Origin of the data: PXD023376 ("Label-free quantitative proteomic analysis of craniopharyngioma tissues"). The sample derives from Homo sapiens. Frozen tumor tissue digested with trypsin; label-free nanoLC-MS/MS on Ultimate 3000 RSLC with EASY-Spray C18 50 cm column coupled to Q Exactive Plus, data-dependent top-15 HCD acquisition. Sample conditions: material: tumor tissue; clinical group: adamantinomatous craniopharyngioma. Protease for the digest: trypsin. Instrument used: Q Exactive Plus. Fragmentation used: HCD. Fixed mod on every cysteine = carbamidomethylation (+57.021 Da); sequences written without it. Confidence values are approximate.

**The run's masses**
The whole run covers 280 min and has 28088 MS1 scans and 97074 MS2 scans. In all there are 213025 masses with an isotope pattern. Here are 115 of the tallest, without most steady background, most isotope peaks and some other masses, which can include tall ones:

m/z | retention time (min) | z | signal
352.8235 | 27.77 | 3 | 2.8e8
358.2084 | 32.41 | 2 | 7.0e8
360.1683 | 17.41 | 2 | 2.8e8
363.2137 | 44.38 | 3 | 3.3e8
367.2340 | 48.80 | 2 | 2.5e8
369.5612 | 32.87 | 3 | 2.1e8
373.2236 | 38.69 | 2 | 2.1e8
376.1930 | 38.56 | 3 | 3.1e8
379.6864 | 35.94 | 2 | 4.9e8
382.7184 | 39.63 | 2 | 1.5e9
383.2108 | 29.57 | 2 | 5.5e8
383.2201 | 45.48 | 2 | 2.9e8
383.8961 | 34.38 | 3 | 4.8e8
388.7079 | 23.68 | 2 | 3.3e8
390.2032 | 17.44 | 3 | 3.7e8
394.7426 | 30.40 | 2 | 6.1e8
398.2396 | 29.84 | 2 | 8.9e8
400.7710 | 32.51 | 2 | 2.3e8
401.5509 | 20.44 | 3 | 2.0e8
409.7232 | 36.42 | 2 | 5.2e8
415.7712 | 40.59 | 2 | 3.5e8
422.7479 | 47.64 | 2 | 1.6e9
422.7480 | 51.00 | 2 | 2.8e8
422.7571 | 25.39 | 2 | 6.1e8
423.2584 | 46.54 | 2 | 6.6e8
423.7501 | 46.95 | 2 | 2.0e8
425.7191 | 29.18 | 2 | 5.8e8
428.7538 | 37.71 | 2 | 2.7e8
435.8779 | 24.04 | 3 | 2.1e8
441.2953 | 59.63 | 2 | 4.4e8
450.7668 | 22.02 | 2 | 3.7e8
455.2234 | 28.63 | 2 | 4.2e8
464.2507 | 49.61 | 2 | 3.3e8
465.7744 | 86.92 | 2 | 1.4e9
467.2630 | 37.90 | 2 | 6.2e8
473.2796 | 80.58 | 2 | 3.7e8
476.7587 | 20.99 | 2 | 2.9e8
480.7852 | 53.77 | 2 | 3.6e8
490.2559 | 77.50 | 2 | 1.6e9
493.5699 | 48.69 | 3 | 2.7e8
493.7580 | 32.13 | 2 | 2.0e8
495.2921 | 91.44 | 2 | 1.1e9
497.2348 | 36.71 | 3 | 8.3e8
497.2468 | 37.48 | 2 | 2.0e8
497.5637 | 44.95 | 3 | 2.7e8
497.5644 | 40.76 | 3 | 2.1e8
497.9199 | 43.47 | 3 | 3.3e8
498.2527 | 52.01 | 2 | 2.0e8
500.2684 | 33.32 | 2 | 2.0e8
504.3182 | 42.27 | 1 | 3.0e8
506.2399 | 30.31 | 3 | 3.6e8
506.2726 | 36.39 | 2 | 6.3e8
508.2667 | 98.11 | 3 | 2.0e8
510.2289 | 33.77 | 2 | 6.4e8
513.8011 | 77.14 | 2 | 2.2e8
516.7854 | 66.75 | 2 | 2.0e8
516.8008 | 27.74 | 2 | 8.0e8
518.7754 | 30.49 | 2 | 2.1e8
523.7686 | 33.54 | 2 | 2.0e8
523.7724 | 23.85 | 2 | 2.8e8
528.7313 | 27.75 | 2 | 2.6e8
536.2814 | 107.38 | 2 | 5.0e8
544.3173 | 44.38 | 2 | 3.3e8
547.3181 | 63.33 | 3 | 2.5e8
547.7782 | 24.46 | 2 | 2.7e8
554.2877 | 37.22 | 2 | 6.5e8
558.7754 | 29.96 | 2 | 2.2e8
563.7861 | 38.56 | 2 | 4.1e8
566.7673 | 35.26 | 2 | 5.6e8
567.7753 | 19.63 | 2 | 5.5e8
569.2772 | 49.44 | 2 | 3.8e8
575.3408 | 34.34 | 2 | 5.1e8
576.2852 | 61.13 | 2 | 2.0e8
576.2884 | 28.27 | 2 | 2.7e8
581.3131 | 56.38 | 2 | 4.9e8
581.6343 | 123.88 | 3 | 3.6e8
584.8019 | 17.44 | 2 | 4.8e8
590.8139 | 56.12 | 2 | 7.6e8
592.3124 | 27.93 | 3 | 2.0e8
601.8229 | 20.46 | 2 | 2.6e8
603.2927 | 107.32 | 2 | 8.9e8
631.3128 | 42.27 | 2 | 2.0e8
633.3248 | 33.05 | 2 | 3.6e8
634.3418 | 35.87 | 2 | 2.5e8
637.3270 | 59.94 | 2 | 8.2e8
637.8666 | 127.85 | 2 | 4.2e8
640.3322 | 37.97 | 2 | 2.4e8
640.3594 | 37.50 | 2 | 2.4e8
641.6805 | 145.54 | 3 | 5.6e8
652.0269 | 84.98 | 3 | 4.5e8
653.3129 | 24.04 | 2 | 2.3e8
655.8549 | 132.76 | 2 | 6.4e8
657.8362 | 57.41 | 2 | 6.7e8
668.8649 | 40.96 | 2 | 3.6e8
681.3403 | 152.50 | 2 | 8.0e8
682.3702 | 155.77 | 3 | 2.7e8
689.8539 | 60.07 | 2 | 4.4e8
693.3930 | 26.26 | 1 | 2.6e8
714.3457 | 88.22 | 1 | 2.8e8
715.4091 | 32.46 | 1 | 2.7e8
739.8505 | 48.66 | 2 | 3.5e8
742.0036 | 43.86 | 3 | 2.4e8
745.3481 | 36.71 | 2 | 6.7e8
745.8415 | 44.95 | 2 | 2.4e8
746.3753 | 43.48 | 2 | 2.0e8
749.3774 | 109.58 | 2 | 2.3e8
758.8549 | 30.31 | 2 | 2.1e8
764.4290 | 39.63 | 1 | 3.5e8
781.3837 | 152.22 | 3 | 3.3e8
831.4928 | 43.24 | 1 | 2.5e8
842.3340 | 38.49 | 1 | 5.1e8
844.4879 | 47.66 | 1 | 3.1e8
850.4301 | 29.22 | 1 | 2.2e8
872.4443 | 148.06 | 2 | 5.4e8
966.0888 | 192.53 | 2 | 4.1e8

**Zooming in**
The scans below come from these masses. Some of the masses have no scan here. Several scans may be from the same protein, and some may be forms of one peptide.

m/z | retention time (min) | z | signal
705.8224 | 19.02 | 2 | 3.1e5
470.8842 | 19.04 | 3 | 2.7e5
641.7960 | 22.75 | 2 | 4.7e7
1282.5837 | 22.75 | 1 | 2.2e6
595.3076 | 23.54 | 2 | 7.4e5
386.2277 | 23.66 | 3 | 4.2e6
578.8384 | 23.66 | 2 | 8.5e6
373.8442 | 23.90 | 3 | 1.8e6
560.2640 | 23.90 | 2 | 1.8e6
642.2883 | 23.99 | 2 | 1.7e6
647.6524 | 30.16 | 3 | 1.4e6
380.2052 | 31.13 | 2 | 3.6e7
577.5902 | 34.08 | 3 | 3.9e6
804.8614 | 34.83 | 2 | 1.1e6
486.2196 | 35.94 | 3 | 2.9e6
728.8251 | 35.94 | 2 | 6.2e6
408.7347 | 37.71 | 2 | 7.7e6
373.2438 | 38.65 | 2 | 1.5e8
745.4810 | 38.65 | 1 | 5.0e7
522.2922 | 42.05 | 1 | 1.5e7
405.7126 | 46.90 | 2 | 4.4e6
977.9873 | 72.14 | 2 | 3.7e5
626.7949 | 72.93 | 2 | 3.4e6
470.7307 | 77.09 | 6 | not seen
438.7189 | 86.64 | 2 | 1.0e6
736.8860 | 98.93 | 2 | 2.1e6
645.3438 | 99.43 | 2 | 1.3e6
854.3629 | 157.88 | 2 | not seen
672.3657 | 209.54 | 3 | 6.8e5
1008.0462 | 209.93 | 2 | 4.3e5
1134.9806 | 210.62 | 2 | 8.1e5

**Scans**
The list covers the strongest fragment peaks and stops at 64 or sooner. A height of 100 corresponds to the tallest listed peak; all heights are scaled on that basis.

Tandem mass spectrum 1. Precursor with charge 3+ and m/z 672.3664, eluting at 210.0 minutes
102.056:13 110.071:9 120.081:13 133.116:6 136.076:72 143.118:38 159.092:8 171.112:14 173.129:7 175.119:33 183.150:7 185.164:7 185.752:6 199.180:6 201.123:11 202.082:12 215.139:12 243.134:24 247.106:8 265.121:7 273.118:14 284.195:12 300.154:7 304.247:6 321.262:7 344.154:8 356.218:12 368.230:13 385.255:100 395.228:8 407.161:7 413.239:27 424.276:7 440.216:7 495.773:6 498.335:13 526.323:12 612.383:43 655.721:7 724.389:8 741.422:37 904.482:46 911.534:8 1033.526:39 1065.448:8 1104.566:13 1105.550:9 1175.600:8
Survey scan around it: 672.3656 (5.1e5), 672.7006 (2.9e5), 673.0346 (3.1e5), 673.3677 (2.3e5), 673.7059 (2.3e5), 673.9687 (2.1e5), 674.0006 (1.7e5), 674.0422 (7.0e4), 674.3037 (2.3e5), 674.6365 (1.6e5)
Ion assignments:
mz,ion
175.119,y1 +R
385.255,y3 +PI
498.335,y4 +I
612.383,y5 +N
741.422,y6 +E
904.482,y7 +Y
1033.526,y8 +E
1104.566,y9 +A
1175.600,y10 +A
171.112,b2 +GL
284.195,b3 +I
413.239,b4 +E
526.323,b5 +I
368.230,y3-NH3
724.389,y6-NH3
395.228,b4-H2O
143.118,a2
173.129,internal-IS-CO
201.123,internal-IS
202.082,internal-SN
215.139,internal-IE-CO
243.134,internal-IE
273.118,internal-SNA
344.154,internal-SNAA
356.218,internal-LIE
102.056,imm. E
136.076,imm. Y
Likeliest peptide: GLIEIISNAAEYENIPIR - 99%

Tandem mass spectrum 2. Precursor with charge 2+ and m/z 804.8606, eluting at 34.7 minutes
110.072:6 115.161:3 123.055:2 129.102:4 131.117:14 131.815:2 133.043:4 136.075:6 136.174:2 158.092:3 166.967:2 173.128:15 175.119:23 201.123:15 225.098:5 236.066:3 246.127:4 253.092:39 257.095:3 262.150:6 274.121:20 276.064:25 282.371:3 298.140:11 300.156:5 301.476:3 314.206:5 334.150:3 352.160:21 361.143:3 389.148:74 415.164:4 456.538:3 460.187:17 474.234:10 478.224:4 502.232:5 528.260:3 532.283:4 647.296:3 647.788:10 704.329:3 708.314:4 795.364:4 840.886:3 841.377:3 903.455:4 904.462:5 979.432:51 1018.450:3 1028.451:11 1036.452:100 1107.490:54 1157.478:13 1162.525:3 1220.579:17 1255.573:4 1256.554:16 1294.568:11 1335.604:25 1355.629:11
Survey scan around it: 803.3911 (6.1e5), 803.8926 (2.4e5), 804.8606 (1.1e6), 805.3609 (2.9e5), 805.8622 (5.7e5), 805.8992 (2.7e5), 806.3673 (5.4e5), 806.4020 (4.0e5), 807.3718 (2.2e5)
Ion assignments:
mz,ion
175.119,y1 +R
262.150,y2 +S
478.224,y4 +SE
708.314,y6 +TE
979.432,y9 +PSS
1036.452,y10 +G
1107.490,y11 +A
1220.579,y12 +L
1335.604,y13 +D
274.121,b2 +LC
389.148,b3 +D
502.232,b4 +L
158.092,y1-NH3
1018.450,y10-H2O
246.127,a2
276.064,internal-CD
300.156,internal-DLA
460.187,internal-CDLA
133.043,imm. C(cam)
Likeliest peptide: LCDLAGPSSTESESR - 99%

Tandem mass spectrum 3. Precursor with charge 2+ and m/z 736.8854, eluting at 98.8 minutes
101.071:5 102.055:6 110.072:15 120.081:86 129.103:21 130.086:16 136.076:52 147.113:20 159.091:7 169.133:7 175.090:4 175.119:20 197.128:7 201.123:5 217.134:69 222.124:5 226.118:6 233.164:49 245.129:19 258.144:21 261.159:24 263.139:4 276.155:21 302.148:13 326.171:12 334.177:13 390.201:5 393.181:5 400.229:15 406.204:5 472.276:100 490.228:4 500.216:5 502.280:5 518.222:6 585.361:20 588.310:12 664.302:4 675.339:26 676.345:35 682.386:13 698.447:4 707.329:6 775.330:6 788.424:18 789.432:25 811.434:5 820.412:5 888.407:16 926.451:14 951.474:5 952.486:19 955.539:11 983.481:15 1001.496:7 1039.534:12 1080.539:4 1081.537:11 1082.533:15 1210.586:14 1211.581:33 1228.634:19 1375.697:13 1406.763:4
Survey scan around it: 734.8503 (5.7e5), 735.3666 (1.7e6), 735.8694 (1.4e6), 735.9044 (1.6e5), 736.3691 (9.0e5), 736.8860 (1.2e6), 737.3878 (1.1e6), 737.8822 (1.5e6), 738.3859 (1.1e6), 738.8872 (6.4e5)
Ion assignments:
mz,ion
147.113,y1 +K
276.155,y2 +E
472.276,y4 +PV
585.361,y5 +L
698.447,y6 +L
955.539,y8 +EQ
1228.634,y11 +GSE
1375.697,y12 +F
245.129,b2 +PF
302.148,b3 +G
518.222,b5 +SE
775.330,b7 +EQ
888.407,b8 +L
1001.496,b9 +L
129.103,y1-H2O
130.086,y1-NH3
258.144,y2-H2O
500.216,b5-H2O
983.481,b9-H2O
1080.539,b10-H2O
1081.537,b10-NH3
217.134,a2
490.228,a5
169.133,internal-PV-CO
197.128,internal-PV
326.171,internal-PVE
101.071,imm. Q
102.055,imm. E
120.081,imm. F
Likeliest peptide: PFGSEEQLLPVEK - 99%

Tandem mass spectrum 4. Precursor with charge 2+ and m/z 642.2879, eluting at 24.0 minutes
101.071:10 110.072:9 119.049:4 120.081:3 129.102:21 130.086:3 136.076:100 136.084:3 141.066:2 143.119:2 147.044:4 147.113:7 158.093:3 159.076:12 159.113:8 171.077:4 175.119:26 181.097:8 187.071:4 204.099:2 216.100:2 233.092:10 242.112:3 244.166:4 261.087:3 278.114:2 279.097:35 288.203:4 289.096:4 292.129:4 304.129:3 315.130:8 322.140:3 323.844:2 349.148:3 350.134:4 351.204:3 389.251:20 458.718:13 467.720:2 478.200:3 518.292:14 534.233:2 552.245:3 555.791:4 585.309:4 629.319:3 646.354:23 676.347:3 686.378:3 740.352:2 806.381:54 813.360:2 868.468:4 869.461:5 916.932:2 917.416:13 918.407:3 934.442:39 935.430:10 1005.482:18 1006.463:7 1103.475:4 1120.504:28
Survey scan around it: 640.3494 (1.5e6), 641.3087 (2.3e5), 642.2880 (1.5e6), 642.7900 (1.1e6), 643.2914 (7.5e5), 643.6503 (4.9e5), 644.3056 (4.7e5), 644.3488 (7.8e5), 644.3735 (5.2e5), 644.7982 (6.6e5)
Ion assignments:
mz,ion
175.119,y1 +R
288.203,y2 +I
389.251,y3 +T
518.292,y4 +E
646.354,y5 +Q
806.381,y6 +C
934.442,y7 +Q
467.720,y7++
1005.482,y8 +A
1120.504,y9 +N(deam)
279.097,b2 +YN(deam)
350.134,b3 +A
158.093,y1-NH3
629.319,y5-NH3
917.416,y7-NH3
458.718,y7-H2O++
1103.475,y9-NH3
552.245,y9-NH3++
261.087,b2-H2O
322.140,a3
159.076,internal-N(deam)A-CO
187.071,internal-N(deam)A
289.096,internal-QC
315.130,internal-N(deam)AQ
101.071,imm. Q
136.076,imm. Y
Likeliest peptide: YN(deam)AQCQETIR - 99%

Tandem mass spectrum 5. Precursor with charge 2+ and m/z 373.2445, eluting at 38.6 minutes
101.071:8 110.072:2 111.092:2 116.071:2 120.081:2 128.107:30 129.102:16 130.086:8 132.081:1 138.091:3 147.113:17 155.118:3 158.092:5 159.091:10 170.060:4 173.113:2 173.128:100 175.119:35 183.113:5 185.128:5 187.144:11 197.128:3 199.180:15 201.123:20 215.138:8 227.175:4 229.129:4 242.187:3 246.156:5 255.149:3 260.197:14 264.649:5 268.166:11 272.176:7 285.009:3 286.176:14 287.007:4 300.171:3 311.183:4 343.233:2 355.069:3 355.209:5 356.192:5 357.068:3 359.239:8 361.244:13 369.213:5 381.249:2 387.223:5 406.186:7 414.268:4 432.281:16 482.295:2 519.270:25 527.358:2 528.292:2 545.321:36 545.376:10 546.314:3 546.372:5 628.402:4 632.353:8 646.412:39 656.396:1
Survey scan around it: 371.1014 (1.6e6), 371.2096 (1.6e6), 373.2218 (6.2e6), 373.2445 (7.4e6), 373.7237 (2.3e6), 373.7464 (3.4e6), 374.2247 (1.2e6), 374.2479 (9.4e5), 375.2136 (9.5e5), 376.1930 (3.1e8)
Ion assignments:
mz,ion
147.113,y1 +K
260.197,y2 +L
361.244,y3 +T
432.281,y4 +A
646.412,y6 +TL
201.123,b2 +VT
129.102,y1-H2O
130.086,y1-NH3
242.187,y2-H2O
343.233,y3-H2O
414.268,y4-H2O
527.358,y5-H2O
628.402,y6-H2O
183.113,b2-H2O
173.128,a2
185.128,internal-LA
187.144,internal-TL-CO
197.128,internal-TL-H2O
215.138,internal-TL
268.166,internal-TLA-H2O
286.176,internal-TLA
387.223,internal-TLAT
Likeliest peptide: VTLATLK - 95%

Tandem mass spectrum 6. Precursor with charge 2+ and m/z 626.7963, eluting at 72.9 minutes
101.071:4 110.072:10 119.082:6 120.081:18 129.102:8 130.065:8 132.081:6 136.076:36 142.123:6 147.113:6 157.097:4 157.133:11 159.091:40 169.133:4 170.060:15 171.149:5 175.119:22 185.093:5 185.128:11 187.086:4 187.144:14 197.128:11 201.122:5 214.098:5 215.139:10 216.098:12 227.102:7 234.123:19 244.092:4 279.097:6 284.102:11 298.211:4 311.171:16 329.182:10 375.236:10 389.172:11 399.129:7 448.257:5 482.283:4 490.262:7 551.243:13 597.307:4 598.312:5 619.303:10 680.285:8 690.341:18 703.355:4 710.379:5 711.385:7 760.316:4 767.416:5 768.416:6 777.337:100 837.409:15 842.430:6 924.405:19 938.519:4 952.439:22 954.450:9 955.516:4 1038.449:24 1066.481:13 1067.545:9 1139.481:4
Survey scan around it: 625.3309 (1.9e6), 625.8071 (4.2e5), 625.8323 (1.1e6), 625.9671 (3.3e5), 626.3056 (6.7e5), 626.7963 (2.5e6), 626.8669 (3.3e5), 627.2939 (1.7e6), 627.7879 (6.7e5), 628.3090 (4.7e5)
Ion assignments:
mz,ion
175.119,y1 +R
551.243,y4 +MMN
680.285,y5 +E
777.337,y6 +P
389.172,y6++
924.405,y7 +F
1038.449,y8 +N
215.139,b2 +LT
329.182,b3 +N
760.316,y6-NH3
197.128,b2-H2O
311.171,b3-H2O
187.144,a2
120.081,imm. F
Likeliest peptide: LTNFPEMMNR - 99%
Further peaks fit a co-eluting peptide: WNDFAEDSLR, charge 2, m/z 626.78; its peaks: y3 375.236, y4 490.262, y5 619.303, y6 690.341, y7 837.409, y8 952.439, y9 1066.481

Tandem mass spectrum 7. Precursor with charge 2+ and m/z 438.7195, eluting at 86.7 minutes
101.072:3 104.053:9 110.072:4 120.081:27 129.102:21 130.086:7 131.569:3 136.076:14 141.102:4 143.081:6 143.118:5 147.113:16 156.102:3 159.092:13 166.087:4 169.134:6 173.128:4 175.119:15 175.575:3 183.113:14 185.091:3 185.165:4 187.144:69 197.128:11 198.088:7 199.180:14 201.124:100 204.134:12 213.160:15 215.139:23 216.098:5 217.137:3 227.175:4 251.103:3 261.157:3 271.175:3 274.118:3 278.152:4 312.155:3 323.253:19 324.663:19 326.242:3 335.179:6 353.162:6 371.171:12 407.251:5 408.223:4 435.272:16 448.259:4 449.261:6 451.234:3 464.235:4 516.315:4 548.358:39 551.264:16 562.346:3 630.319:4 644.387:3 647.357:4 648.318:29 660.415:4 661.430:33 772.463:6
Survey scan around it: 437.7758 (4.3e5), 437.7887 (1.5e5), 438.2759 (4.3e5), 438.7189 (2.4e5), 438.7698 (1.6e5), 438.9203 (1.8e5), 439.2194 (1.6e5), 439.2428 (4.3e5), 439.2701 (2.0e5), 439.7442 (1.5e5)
Ion assignments:
mz,ion
147.113,y1 +K
278.152,y2 +M
464.235,y3 +W
551.264,y4 +S
648.318,y5 +P
324.663,y5++
129.102,y1-H2O
130.086,y1-NH3
201.124,a2
353.162,internal-PSW-H2O
371.171,internal-PSW
104.053,imm. M
159.092,imm. W
Likeliest peptide: DLPSWMK - 85%

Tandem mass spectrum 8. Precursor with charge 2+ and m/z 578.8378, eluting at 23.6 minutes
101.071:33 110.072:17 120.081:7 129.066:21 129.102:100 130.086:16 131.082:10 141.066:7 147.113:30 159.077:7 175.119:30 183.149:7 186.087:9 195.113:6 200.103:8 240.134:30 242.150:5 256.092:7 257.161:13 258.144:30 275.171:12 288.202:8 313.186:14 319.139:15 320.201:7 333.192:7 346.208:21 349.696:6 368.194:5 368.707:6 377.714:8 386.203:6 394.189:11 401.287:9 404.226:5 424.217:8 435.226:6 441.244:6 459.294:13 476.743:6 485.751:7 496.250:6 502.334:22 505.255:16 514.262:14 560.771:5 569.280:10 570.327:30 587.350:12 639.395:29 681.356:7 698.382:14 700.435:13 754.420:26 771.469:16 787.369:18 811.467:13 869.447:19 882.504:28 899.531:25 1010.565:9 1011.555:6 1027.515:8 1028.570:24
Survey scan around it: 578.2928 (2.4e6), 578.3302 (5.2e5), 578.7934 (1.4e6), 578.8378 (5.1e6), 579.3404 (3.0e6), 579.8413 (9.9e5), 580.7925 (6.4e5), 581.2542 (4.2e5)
Ion assignments:
mz,ion
147.113,y1 +K
275.171,y2 +Q
346.208,y3 +A
459.294,y4 +L
587.350,y5 +Q
700.435,y6 +L
771.469,y7 +A
899.531,y8 +Q
1028.570,y9 +E
258.144,b2 +KE
386.203,b3 +Q
570.327,b5 +AL
698.382,b6 +Q
349.696,b6++
811.467,b7 +L
882.504,b8 +A
1010.565,b9 +Q
129.102,y1-H2O
130.086,y1-NH3
257.161,y2-H2O
1011.555,y9-NH3
240.134,b2-H2O
368.194,b3-H2O
681.356,b6-NH3
313.186,internal-QAL
441.244,internal-QALQ
101.071,imm. Q
Likeliest peptide: KEQALQLAQK - 99%
Further peaks fit a co-eluting peptide: GAGTDDHTLIR, charge 2, m/z 578.29; its peaks: b2 129.066, y1 175.119, b3 186.087, y2 288.202, y3 401.287, y4 502.334, y5 639.395, y6 754.420, y7 869.447, y9 1027.515

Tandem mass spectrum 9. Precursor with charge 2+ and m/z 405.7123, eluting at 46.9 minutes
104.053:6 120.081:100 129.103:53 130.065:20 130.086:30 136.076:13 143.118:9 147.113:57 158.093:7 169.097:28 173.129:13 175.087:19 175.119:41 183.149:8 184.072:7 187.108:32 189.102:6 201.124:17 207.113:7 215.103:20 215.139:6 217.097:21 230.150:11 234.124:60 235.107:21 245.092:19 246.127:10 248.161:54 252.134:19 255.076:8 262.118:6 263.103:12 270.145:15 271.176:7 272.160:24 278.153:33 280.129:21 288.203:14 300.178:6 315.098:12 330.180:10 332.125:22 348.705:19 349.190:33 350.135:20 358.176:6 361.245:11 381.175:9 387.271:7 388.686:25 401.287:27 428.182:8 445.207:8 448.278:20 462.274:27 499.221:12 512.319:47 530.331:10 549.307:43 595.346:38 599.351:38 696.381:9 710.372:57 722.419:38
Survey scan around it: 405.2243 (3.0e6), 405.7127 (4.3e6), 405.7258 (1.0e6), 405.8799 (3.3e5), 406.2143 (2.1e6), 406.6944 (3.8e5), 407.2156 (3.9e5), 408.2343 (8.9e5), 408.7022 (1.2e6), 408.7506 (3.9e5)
Ion assignments:
mz,ion
147.113,y1 +K
278.153,y2 +M
349.190,y3 +A
462.274,y4 +L
549.307,y5 +S
696.381,y6 +F
262.118,b2 +NF
129.103,y1-H2O
130.086,y1-NH3
245.092,b2-NH3
332.125,b3-NH3
445.207,b4-NH3
234.124,a2
272.160,internal-SLA
104.053,imm. M
120.081,imm. F
Likeliest peptide: NFSLAMK - 99%

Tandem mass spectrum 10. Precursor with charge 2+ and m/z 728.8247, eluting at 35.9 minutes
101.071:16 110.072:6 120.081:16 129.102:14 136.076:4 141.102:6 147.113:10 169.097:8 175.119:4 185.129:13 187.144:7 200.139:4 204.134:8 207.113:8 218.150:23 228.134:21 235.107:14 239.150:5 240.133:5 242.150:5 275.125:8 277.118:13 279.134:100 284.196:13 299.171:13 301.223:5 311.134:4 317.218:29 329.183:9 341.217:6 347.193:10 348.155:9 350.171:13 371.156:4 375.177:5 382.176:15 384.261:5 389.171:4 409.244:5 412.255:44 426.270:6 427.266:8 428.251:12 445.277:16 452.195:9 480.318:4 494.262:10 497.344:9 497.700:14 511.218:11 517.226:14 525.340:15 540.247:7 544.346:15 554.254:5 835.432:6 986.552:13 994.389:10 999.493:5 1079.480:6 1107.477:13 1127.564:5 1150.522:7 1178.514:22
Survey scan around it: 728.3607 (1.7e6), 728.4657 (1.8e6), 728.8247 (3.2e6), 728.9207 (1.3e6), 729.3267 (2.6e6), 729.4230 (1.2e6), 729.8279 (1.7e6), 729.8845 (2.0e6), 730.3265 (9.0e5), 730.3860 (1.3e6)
Ion assignments:
mz,ion
279.134,y2 +PY
350.171,y3 +A
275.125,b2 +HH
389.171,b3 +N
517.226,b4 +Q
994.389,b8
497.700,b8++
1107.477,b9 +I
1178.514,b10 +A
371.156,b3-H2O
1079.480,a9
1150.522,a10
242.150,internal-GIA
101.071,imm. Q
110.072,imm. H
136.076,imm. Y
Likeliest peptide: HHNQPYCGIAPY - 99%

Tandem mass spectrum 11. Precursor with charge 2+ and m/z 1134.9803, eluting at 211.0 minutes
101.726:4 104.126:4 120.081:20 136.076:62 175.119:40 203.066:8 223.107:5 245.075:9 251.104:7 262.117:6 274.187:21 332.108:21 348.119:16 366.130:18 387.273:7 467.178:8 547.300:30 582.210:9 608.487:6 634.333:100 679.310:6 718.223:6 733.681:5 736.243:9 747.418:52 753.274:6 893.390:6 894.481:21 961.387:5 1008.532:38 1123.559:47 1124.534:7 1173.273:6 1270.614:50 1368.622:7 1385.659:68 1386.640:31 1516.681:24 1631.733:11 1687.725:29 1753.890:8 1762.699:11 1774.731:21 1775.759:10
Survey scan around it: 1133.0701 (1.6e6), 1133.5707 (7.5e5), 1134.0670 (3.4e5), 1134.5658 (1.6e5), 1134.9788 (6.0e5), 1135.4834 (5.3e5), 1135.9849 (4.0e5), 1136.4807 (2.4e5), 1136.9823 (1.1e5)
Ion assignments:
mz,ion
175.119,y1 +R
274.187,y2 +V
387.273,y3 +L
547.300,y4 +C
634.333,y5 +S
747.418,y6 +I
894.481,y7 +F
1008.532,y8 +N
1123.559,y9 +D
1270.614,y10 +F
1385.659,y11 +D
1516.681,y12 +M
1687.725,y14 +GN
251.104,b2 +YS
366.130,b3 +D
582.210,b5 +ES
753.274,b7 +GN
1368.622,y11-NH3
348.119,b3-H2O
736.243,b7-NH3
223.107,a2
203.066,internal-SD
245.075,internal-DE
262.117,internal-NF
332.108,internal-SDE
120.081,imm. F
136.076,imm. Y
Likeliest peptide: YSDESGNMDFDNFISCLVR - 99%

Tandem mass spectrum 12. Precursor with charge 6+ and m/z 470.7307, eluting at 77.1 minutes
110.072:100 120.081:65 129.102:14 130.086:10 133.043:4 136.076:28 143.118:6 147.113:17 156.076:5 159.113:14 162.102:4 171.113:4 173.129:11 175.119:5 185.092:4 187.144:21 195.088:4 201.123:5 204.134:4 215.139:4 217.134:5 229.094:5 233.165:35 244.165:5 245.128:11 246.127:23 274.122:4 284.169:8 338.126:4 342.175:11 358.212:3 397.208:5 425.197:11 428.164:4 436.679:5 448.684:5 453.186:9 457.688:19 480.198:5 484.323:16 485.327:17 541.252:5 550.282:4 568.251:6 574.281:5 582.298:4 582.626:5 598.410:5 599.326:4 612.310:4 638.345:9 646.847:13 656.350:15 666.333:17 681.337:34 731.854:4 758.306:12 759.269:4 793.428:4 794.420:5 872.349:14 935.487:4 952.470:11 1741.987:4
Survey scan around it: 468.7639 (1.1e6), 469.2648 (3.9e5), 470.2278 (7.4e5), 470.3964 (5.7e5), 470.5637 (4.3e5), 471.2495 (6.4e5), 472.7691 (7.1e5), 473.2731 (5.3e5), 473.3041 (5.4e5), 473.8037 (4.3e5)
Ion assignments:
mz,ion
147.113,y1 +K
284.169,y2 +H
599.326,y5 +PAF
656.350,y6 +G
397.208,y7++ +H
935.487,y9 +AA
646.847,y12++ +PFL
582.298,y16+++
171.113,b2 +LG
758.306,b7
872.349,b8 +N
436.679,b8++
480.198,b9++ +S
129.102,y1-H2O
130.086,y1-NH3
428.164,b8-NH3++
143.118,a2
173.129,internal-SL-CO
185.092,internal-PS
195.088,internal-HG
201.123,internal-SL
217.134,internal-PF-CO
245.128,internal-PF
358.212,internal-PFL
110.072,imm. H
120.081,imm. F
136.076,imm. Y
Likeliest peptide: LGDHGYDNSLPSMHPFLAAHGPAFHK with an M+3 precursor - 90%

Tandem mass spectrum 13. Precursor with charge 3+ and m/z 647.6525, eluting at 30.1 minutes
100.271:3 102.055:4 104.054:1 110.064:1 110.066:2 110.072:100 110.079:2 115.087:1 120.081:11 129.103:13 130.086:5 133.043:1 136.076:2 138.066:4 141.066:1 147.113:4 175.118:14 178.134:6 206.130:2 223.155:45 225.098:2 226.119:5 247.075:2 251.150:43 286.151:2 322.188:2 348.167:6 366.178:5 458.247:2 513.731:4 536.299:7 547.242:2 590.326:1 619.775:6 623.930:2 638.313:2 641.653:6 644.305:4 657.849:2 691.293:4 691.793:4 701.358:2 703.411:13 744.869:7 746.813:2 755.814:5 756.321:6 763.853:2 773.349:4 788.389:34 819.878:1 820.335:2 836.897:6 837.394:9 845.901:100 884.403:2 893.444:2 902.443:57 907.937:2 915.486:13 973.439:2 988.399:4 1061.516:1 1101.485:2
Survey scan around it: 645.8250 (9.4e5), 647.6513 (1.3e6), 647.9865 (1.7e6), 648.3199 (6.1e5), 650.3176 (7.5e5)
Ion assignments:
mz,ion
175.118,y1 +R
590.326,y5
703.411,y6 +I
915.486,y8 +PD
458.247,y8++
536.299,y9++ +R
657.849,y11++ +NE
701.358,y12++ +S
744.869,y13++ +S
788.389,y14++ +S
845.901,y15++ +D
902.443,y16++ +L
251.150,b2 +HL
366.178,b3 +D
513.731,b9++
619.775,b11++ +PD
819.878,b15++
286.151,y2-NH3
836.897,y15-H2O++
837.394,y15-NH3++
893.444,y16-H2O++
348.167,b3-H2O
223.155,a2
641.653,p-H2O+++
102.055,imm. E
110.072,imm. H
Likeliest peptide: HLDSSSNERPDISSIQR - 99%

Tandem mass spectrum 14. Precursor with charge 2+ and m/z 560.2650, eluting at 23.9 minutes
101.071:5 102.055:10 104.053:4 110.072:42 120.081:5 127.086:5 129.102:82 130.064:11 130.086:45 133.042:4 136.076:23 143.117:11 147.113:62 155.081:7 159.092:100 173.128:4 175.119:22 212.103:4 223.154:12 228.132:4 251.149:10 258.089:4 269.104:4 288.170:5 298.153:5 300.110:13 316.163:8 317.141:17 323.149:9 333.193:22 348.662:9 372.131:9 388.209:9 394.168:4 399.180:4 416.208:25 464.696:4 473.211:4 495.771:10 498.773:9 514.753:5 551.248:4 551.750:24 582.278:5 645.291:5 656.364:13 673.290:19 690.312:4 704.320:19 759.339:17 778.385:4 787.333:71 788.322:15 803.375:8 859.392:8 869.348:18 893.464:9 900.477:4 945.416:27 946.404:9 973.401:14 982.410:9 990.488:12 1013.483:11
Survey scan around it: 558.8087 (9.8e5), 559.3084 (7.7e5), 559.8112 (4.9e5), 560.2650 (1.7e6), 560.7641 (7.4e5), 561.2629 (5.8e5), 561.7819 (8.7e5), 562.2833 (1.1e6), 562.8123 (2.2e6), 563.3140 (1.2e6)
Ion assignments:
mz,ion
147.113,y1 +K
333.193,y2 +W
704.320,y5 +PCN
803.375,y6 +V
317.141,b2 +CR
416.208,b3 +V
673.290,b5 +PC
787.333,b6 +N
394.168,b6++
973.401,b7 +W
129.102,y1-H2O
130.086,y1-NH3
316.163,y2-NH3
300.110,b2-NH3
399.180,b3-NH3
133.042,a1
388.209,a3
759.339,a6
945.416,a7
551.248,p-H2O++
551.750,p-NH3++
258.089,internal-PC
372.131,internal-PCN
159.092,imm. W
Likeliest peptide: CRVPCNWK - 99%

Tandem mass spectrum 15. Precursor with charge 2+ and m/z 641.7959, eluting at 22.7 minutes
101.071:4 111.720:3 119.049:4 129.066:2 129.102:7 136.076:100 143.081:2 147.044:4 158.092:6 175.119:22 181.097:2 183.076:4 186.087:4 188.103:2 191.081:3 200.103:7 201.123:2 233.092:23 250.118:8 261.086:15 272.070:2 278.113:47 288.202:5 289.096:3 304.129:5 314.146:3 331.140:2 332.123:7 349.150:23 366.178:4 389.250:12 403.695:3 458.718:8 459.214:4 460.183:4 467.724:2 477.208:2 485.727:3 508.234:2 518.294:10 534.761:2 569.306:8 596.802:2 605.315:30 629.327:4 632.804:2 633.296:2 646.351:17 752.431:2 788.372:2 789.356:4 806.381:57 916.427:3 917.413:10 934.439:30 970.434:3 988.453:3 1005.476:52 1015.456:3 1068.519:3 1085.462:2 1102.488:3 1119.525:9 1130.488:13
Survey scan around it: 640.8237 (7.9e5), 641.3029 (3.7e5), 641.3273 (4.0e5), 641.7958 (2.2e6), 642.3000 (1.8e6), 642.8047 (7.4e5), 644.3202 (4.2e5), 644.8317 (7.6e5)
Relative to scan 4, the neutral mass is about 0.98 Da lighter. Recurring here: scan 4's y2, y3, y4, y5, y6, y7, y7++ and y8. Shifted by that mass: that scan's b2 to 278.113, b3 to 349.150, y9 to 1119.525.
Ion assignments:
mz,ion
175.119,y1 +R
288.202,y2 +I
389.250,y3 +T
518.294,y4 +E
646.351,y5 +Q
806.381,y6 +C
403.695,y6++
934.439,y7 +Q
467.724,y7++
1005.476,y8 +A
1119.525,y9 +N
278.113,b2 +YN
349.150,b3 +A
477.208,b4 +Q
158.092,y1-NH3
629.327,y5-NH3
788.372,y6-H2O
789.356,y6-NH3
916.427,y7-H2O
917.413,y7-NH3
458.718,y7-H2O++
459.214,y7-NH3++
988.453,y8-NH3
1102.488,y9-NH3
261.086,b2-NH3
331.140,b3-H2O
332.123,b3-NH3
460.183,b4-NH3
250.118,a2
186.087,internal-NA
200.103,internal-AQ
289.096,internal-QC
314.146,internal-NAQ
101.071,imm. Q
136.076,imm. Y
Likeliest peptide: YNAQCQETIR - 99%

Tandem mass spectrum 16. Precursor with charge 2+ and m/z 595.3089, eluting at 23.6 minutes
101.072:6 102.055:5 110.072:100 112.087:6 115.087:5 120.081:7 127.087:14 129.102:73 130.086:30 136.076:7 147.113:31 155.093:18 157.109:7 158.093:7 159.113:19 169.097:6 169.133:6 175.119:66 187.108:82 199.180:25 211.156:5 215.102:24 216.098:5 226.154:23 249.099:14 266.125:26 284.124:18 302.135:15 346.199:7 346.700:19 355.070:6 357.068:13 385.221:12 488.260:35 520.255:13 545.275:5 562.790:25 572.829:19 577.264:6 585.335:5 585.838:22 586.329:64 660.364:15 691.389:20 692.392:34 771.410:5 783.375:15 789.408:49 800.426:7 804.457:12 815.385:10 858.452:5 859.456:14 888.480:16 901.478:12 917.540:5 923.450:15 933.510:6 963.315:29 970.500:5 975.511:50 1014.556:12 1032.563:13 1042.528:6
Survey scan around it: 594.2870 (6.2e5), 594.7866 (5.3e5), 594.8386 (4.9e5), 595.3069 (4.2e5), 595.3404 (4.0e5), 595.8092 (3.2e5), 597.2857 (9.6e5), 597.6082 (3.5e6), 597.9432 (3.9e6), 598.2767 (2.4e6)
Ion assignments:
mz,ion
175.119,y1 +R
660.364,y5
789.408,y6 +E
888.480,y7 +V
975.511,y8 +S
488.260,y8++
215.102,b2 +DV
302.135,b3 +S
157.109,y1-H2O
158.093,y1-NH3
284.124,b3-H2O
187.108,a2
102.055,imm. E
112.087,imm. R-NH3
Likeliest peptide: DVSVEEEKVR - 99%

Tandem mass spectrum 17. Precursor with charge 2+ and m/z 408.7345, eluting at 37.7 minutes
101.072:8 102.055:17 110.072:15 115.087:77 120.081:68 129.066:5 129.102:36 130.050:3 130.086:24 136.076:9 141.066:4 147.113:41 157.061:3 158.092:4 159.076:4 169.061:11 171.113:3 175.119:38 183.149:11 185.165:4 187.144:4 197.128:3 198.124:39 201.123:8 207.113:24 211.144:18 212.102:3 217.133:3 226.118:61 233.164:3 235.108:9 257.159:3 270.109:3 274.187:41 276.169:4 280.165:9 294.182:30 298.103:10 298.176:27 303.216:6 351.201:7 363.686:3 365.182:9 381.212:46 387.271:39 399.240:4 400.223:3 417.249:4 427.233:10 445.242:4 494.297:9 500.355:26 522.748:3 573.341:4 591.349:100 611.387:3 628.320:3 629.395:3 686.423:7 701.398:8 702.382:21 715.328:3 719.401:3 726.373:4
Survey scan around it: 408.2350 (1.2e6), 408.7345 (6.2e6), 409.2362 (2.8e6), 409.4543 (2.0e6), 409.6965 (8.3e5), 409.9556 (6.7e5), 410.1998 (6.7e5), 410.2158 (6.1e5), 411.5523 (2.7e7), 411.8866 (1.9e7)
Ion assignments:
mz,ion
147.113,y1 +K
294.182,y2 +F
381.212,y3 +S
494.297,y4 +L
591.349,y5 +P
719.401,y6 +Q
226.118,b2 +PQ
129.102,y1-H2O
130.086,y1-NH3
276.169,y2-H2O
573.341,y5-H2O
701.398,y6-H2O
702.382,y6-NH3
351.201,y6-H2O++
198.124,a2
400.223,p-NH3++
183.149,internal-PL-CO
201.123,internal-LS
207.113,internal-SF-CO
211.144,internal-PL
235.108,internal-SF
280.165,internal-PLS-H2O
298.176,internal-PLS
445.242,internal-PLSF
101.072,imm. Q
120.081,imm. F
Likeliest peptide: PQPLSFK - 99%

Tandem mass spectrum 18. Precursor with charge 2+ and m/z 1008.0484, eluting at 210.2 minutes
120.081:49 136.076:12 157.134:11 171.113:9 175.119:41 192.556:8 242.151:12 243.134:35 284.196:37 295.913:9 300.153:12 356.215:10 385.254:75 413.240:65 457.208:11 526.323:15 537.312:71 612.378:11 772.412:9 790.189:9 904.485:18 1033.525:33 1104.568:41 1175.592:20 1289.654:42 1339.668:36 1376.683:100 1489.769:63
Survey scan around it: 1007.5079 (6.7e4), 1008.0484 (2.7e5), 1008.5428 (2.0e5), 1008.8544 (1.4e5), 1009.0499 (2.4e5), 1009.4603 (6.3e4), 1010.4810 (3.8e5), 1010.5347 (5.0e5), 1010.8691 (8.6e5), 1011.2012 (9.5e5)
The same neutral mass as scan 1, in a different charge state and at about the same time. The peaks in common include that scan's b5, y1, y3, y5, y7, y8, y9 and y10.
Ion assignments:
mz,ion
175.119,y1 +R
385.254,y3 +PI
612.378,y5 +NI
904.485,y7 +YE
1033.525,y8 +E
1104.568,y9 +A
1175.592,y10 +A
1289.654,y11 +N
1376.683,y12 +S
1489.769,y13 +I
171.113,b2 +GL
284.196,b3 +I
413.240,b4 +E
526.323,b5 +I
243.134,internal-IE
356.215,internal-LIE
136.076,imm. Y
Likeliest peptide: GLIEIISNAAEYENIPIR - 99%

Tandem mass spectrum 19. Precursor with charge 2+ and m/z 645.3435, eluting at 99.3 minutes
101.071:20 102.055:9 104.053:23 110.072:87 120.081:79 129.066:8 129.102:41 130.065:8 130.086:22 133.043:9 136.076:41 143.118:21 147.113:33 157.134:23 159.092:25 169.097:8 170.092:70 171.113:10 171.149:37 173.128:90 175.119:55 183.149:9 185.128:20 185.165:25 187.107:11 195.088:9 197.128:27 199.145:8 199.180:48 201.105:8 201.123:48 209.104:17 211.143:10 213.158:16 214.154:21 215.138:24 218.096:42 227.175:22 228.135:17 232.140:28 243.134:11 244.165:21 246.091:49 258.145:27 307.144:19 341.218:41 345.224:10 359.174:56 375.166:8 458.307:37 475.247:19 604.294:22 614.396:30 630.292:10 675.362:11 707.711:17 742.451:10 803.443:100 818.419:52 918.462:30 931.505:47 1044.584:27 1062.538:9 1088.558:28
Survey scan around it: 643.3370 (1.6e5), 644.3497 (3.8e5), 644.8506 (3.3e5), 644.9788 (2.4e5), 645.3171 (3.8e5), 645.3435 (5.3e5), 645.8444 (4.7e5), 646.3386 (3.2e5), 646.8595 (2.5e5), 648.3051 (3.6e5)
Ion assignments:
mz,ion
147.113,y1 +K
475.247,y4 +QEA
604.294,y5 +E
818.419,y7 +TL
931.505,y8 +L
1044.584,y9 +L
246.091,b2 +NM
359.174,b3 +L
129.102,y1-H2O
130.086,y1-NH3
201.123,y2-NH3
218.096,a2
101.071,imm. Q
102.055,imm. E
104.053,imm. M
Likeliest peptide: NMLLTLEQEAK - 99%

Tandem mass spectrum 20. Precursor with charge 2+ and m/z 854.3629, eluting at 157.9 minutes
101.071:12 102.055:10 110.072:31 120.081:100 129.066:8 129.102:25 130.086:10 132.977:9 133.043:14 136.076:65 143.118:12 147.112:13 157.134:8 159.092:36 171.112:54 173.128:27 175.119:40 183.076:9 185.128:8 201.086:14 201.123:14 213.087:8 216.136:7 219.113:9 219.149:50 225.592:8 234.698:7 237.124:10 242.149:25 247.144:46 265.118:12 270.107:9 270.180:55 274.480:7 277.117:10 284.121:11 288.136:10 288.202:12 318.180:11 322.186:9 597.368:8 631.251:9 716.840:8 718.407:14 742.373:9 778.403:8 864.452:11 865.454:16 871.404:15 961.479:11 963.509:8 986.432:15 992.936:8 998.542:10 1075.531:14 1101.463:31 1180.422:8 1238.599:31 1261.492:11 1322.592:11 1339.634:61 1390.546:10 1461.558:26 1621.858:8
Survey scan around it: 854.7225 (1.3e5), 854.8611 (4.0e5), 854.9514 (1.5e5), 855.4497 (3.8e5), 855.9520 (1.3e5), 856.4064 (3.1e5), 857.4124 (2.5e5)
Ion assignments:
mz,ion
175.119,y1 +R
322.186,y2 +F
742.373,y5 +SFW
871.404,y6 +E
986.432,y7 +D
1101.463,y8 +N(deam)
1261.492,y9 +C
631.251,y9++
1390.546,y10 +E
1461.558,y11 +A
247.144,b2 +VF
318.180,b3 +A
219.149,a2
102.055,imm. E
120.081,imm. F
133.043,imm. C(cam)
159.092,imm. W
Likeliest peptide: VFAECN(deam)DESFWFR - 99%

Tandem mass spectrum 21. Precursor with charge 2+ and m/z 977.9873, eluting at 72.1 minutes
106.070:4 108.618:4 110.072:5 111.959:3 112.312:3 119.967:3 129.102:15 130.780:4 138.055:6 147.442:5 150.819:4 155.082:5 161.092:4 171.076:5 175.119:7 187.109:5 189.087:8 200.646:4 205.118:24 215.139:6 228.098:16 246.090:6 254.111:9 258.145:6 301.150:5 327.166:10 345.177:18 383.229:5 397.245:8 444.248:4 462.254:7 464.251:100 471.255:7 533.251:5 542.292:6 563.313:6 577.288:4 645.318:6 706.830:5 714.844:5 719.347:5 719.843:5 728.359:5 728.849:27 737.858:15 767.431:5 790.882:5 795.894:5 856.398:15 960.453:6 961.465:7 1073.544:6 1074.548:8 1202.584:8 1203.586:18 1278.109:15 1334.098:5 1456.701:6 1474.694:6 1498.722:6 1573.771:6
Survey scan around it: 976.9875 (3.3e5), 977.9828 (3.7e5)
Ion assignments:
mz,ion
175.119,y1 +R
1456.701,y12
258.145,b2 +KE
345.177,b3 +S
327.166,b3-H2O
Likeliest peptide: KESPGCLEASVTFNLFR - 55%

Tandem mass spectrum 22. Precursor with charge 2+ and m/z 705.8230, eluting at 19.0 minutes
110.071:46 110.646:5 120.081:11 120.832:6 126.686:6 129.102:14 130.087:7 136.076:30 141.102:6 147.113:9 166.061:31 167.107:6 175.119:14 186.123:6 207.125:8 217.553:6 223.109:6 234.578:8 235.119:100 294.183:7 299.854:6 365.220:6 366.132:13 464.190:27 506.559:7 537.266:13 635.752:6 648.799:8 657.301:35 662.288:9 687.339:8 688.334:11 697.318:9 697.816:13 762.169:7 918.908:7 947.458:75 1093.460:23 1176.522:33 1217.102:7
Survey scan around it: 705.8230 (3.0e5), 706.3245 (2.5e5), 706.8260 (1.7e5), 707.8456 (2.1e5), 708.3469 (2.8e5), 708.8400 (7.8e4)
Ion assignments:
mz,ion
147.113,y1 +K
294.183,y2 +F
365.220,y3 +A
537.266,y5 +GD
947.458,y9
1176.522,y11 +ND
657.301,y12++ +H
235.119,b2 +PH
464.190,b4 +ND
129.102,y1-H2O
130.087,y1-NH3
207.125,a2
697.318,p-NH3++
110.071,imm. H
120.081,imm. F
697.816,p-NH3++ iso1
Likeliest peptide: PHNDPNAQGDAFK - 99%

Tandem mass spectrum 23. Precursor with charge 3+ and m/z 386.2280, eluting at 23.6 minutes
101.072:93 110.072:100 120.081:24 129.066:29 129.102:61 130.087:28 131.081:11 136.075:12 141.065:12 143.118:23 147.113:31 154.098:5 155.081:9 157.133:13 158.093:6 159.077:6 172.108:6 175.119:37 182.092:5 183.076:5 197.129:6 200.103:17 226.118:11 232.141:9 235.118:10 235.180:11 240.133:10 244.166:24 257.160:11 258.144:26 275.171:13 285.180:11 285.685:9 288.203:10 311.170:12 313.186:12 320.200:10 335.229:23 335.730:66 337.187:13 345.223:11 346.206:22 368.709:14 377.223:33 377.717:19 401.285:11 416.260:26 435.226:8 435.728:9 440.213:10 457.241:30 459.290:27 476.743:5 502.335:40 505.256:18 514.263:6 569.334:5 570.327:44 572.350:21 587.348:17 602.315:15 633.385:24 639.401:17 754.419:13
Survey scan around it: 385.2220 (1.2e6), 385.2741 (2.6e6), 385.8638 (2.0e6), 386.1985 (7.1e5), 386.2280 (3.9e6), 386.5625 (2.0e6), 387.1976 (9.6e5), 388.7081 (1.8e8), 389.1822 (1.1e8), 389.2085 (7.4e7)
The same neutral mass as scan 8, at another charge and at about the same time. Shared peaks include that scan's b2, b5, y1, y2, y3, y4 and y5.
Ion assignments:
mz,ion
147.113,y1 +K
275.171,y2 +Q
346.206,y3 +A
459.290,y4 +L
587.348,y5 +Q
258.144,b2 +KE
457.241,b4 +QA
570.327,b5 +L
129.102,y1-H2O
130.087,y1-NH3
257.160,y2-H2O
240.133,b2-H2O
440.213,b4-NH3
313.186,internal-QAL
101.072,imm. Q
Likeliest peptide: KEQALQLAQK - 99%

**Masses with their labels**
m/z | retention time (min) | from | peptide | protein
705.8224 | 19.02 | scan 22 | PHNDPNAQGDAFK | SNRNP70
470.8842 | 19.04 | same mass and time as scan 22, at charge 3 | PHNDPNAQGDAFK | SNRNP70
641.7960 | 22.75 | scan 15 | YNAQCQETIR | MDK
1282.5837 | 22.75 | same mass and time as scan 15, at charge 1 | YNAQCQETIR | MDK
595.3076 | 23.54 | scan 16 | DVSVEEEKVR | CYBC1
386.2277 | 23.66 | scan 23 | KEQALQLAQK | SUCLA2
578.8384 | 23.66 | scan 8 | KEQALQLAQK | SUCLA2
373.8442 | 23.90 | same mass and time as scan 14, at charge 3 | CRVPCNWK | MDK
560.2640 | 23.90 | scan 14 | CRVPCNWK | MDK
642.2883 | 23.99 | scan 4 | YN(deam)AQCQETIR | MDK
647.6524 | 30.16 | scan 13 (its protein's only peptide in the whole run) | HLDSSSNERPDISSIQR | NT5C2 (rests on one peptide)
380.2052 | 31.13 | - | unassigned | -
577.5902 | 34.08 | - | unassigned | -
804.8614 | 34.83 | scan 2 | LCDLAGPSSTESESR | ARFGEF3
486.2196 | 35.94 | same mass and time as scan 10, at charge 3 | HHNQPYCGIAPY | SNRNP70
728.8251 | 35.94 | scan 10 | HHNQPYCGIAPY | SNRNP70
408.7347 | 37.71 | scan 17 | PQPLSFK | APMAP
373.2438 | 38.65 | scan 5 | VTLATLK | NPM1
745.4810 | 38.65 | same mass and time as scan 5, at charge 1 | VTLATLK | NPM1
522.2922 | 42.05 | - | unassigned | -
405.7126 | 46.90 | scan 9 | NFSLAMK | PRKDC
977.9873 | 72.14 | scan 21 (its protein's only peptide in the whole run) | KESPGCLEASVTFNLFR (uncertain) | IFNL3 (or a close relative), if the peptide is right (rests on one peptide)
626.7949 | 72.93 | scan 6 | LTNFPEMMNR | COPS2
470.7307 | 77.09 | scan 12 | LGDHGYDNSLPSMHPFLAAHGPAFHK with an M+3 precursor | ENPP4
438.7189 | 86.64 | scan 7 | DLPSWMK | PRKDC
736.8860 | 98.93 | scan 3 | PFGSEEQLLPVEK | SNRNP200
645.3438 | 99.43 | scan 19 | NMLLTLEQEAK | MRPL47
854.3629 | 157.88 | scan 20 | VFAECN(deam)DESFWFR | OCIAD1
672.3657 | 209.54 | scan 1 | GLIEIISNAAEYENIPIR | SNRNP200
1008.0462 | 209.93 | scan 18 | GLIEIISNAAEYENIPIR | SNRNP200
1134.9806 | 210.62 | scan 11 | YSDESGNMDFDNFISCLVR | CAPNS1

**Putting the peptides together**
- Scans 1, 3 and 18: 2 peptides of U5 small nuclear ribonucleoprotein 200 kDa helicase (SNRNP200, O75643). These scans cover residues 454-466 and 1844-1861 of its 2136 residues.
- Scans 4, 14 and 15: 2 peptides of Midkine (MDK, P21741). These scans cover residues 70-77 and 112-121 of its 143 residues.
- Scans 7 and 9: 2 peptides of DNA-dependent protein kinase catalytic subunit (PRKDC, P78527). These scans cover residues 2121-2127 and 3251-3257 of its 4128 residues.
- Scans 10 and 22: 2 peptides of U1 small nuclear ribonucleoprotein 70 kDa (SNRNP70, P08621). These scans cover residues 33-44 and 91-103 of its 437 residues.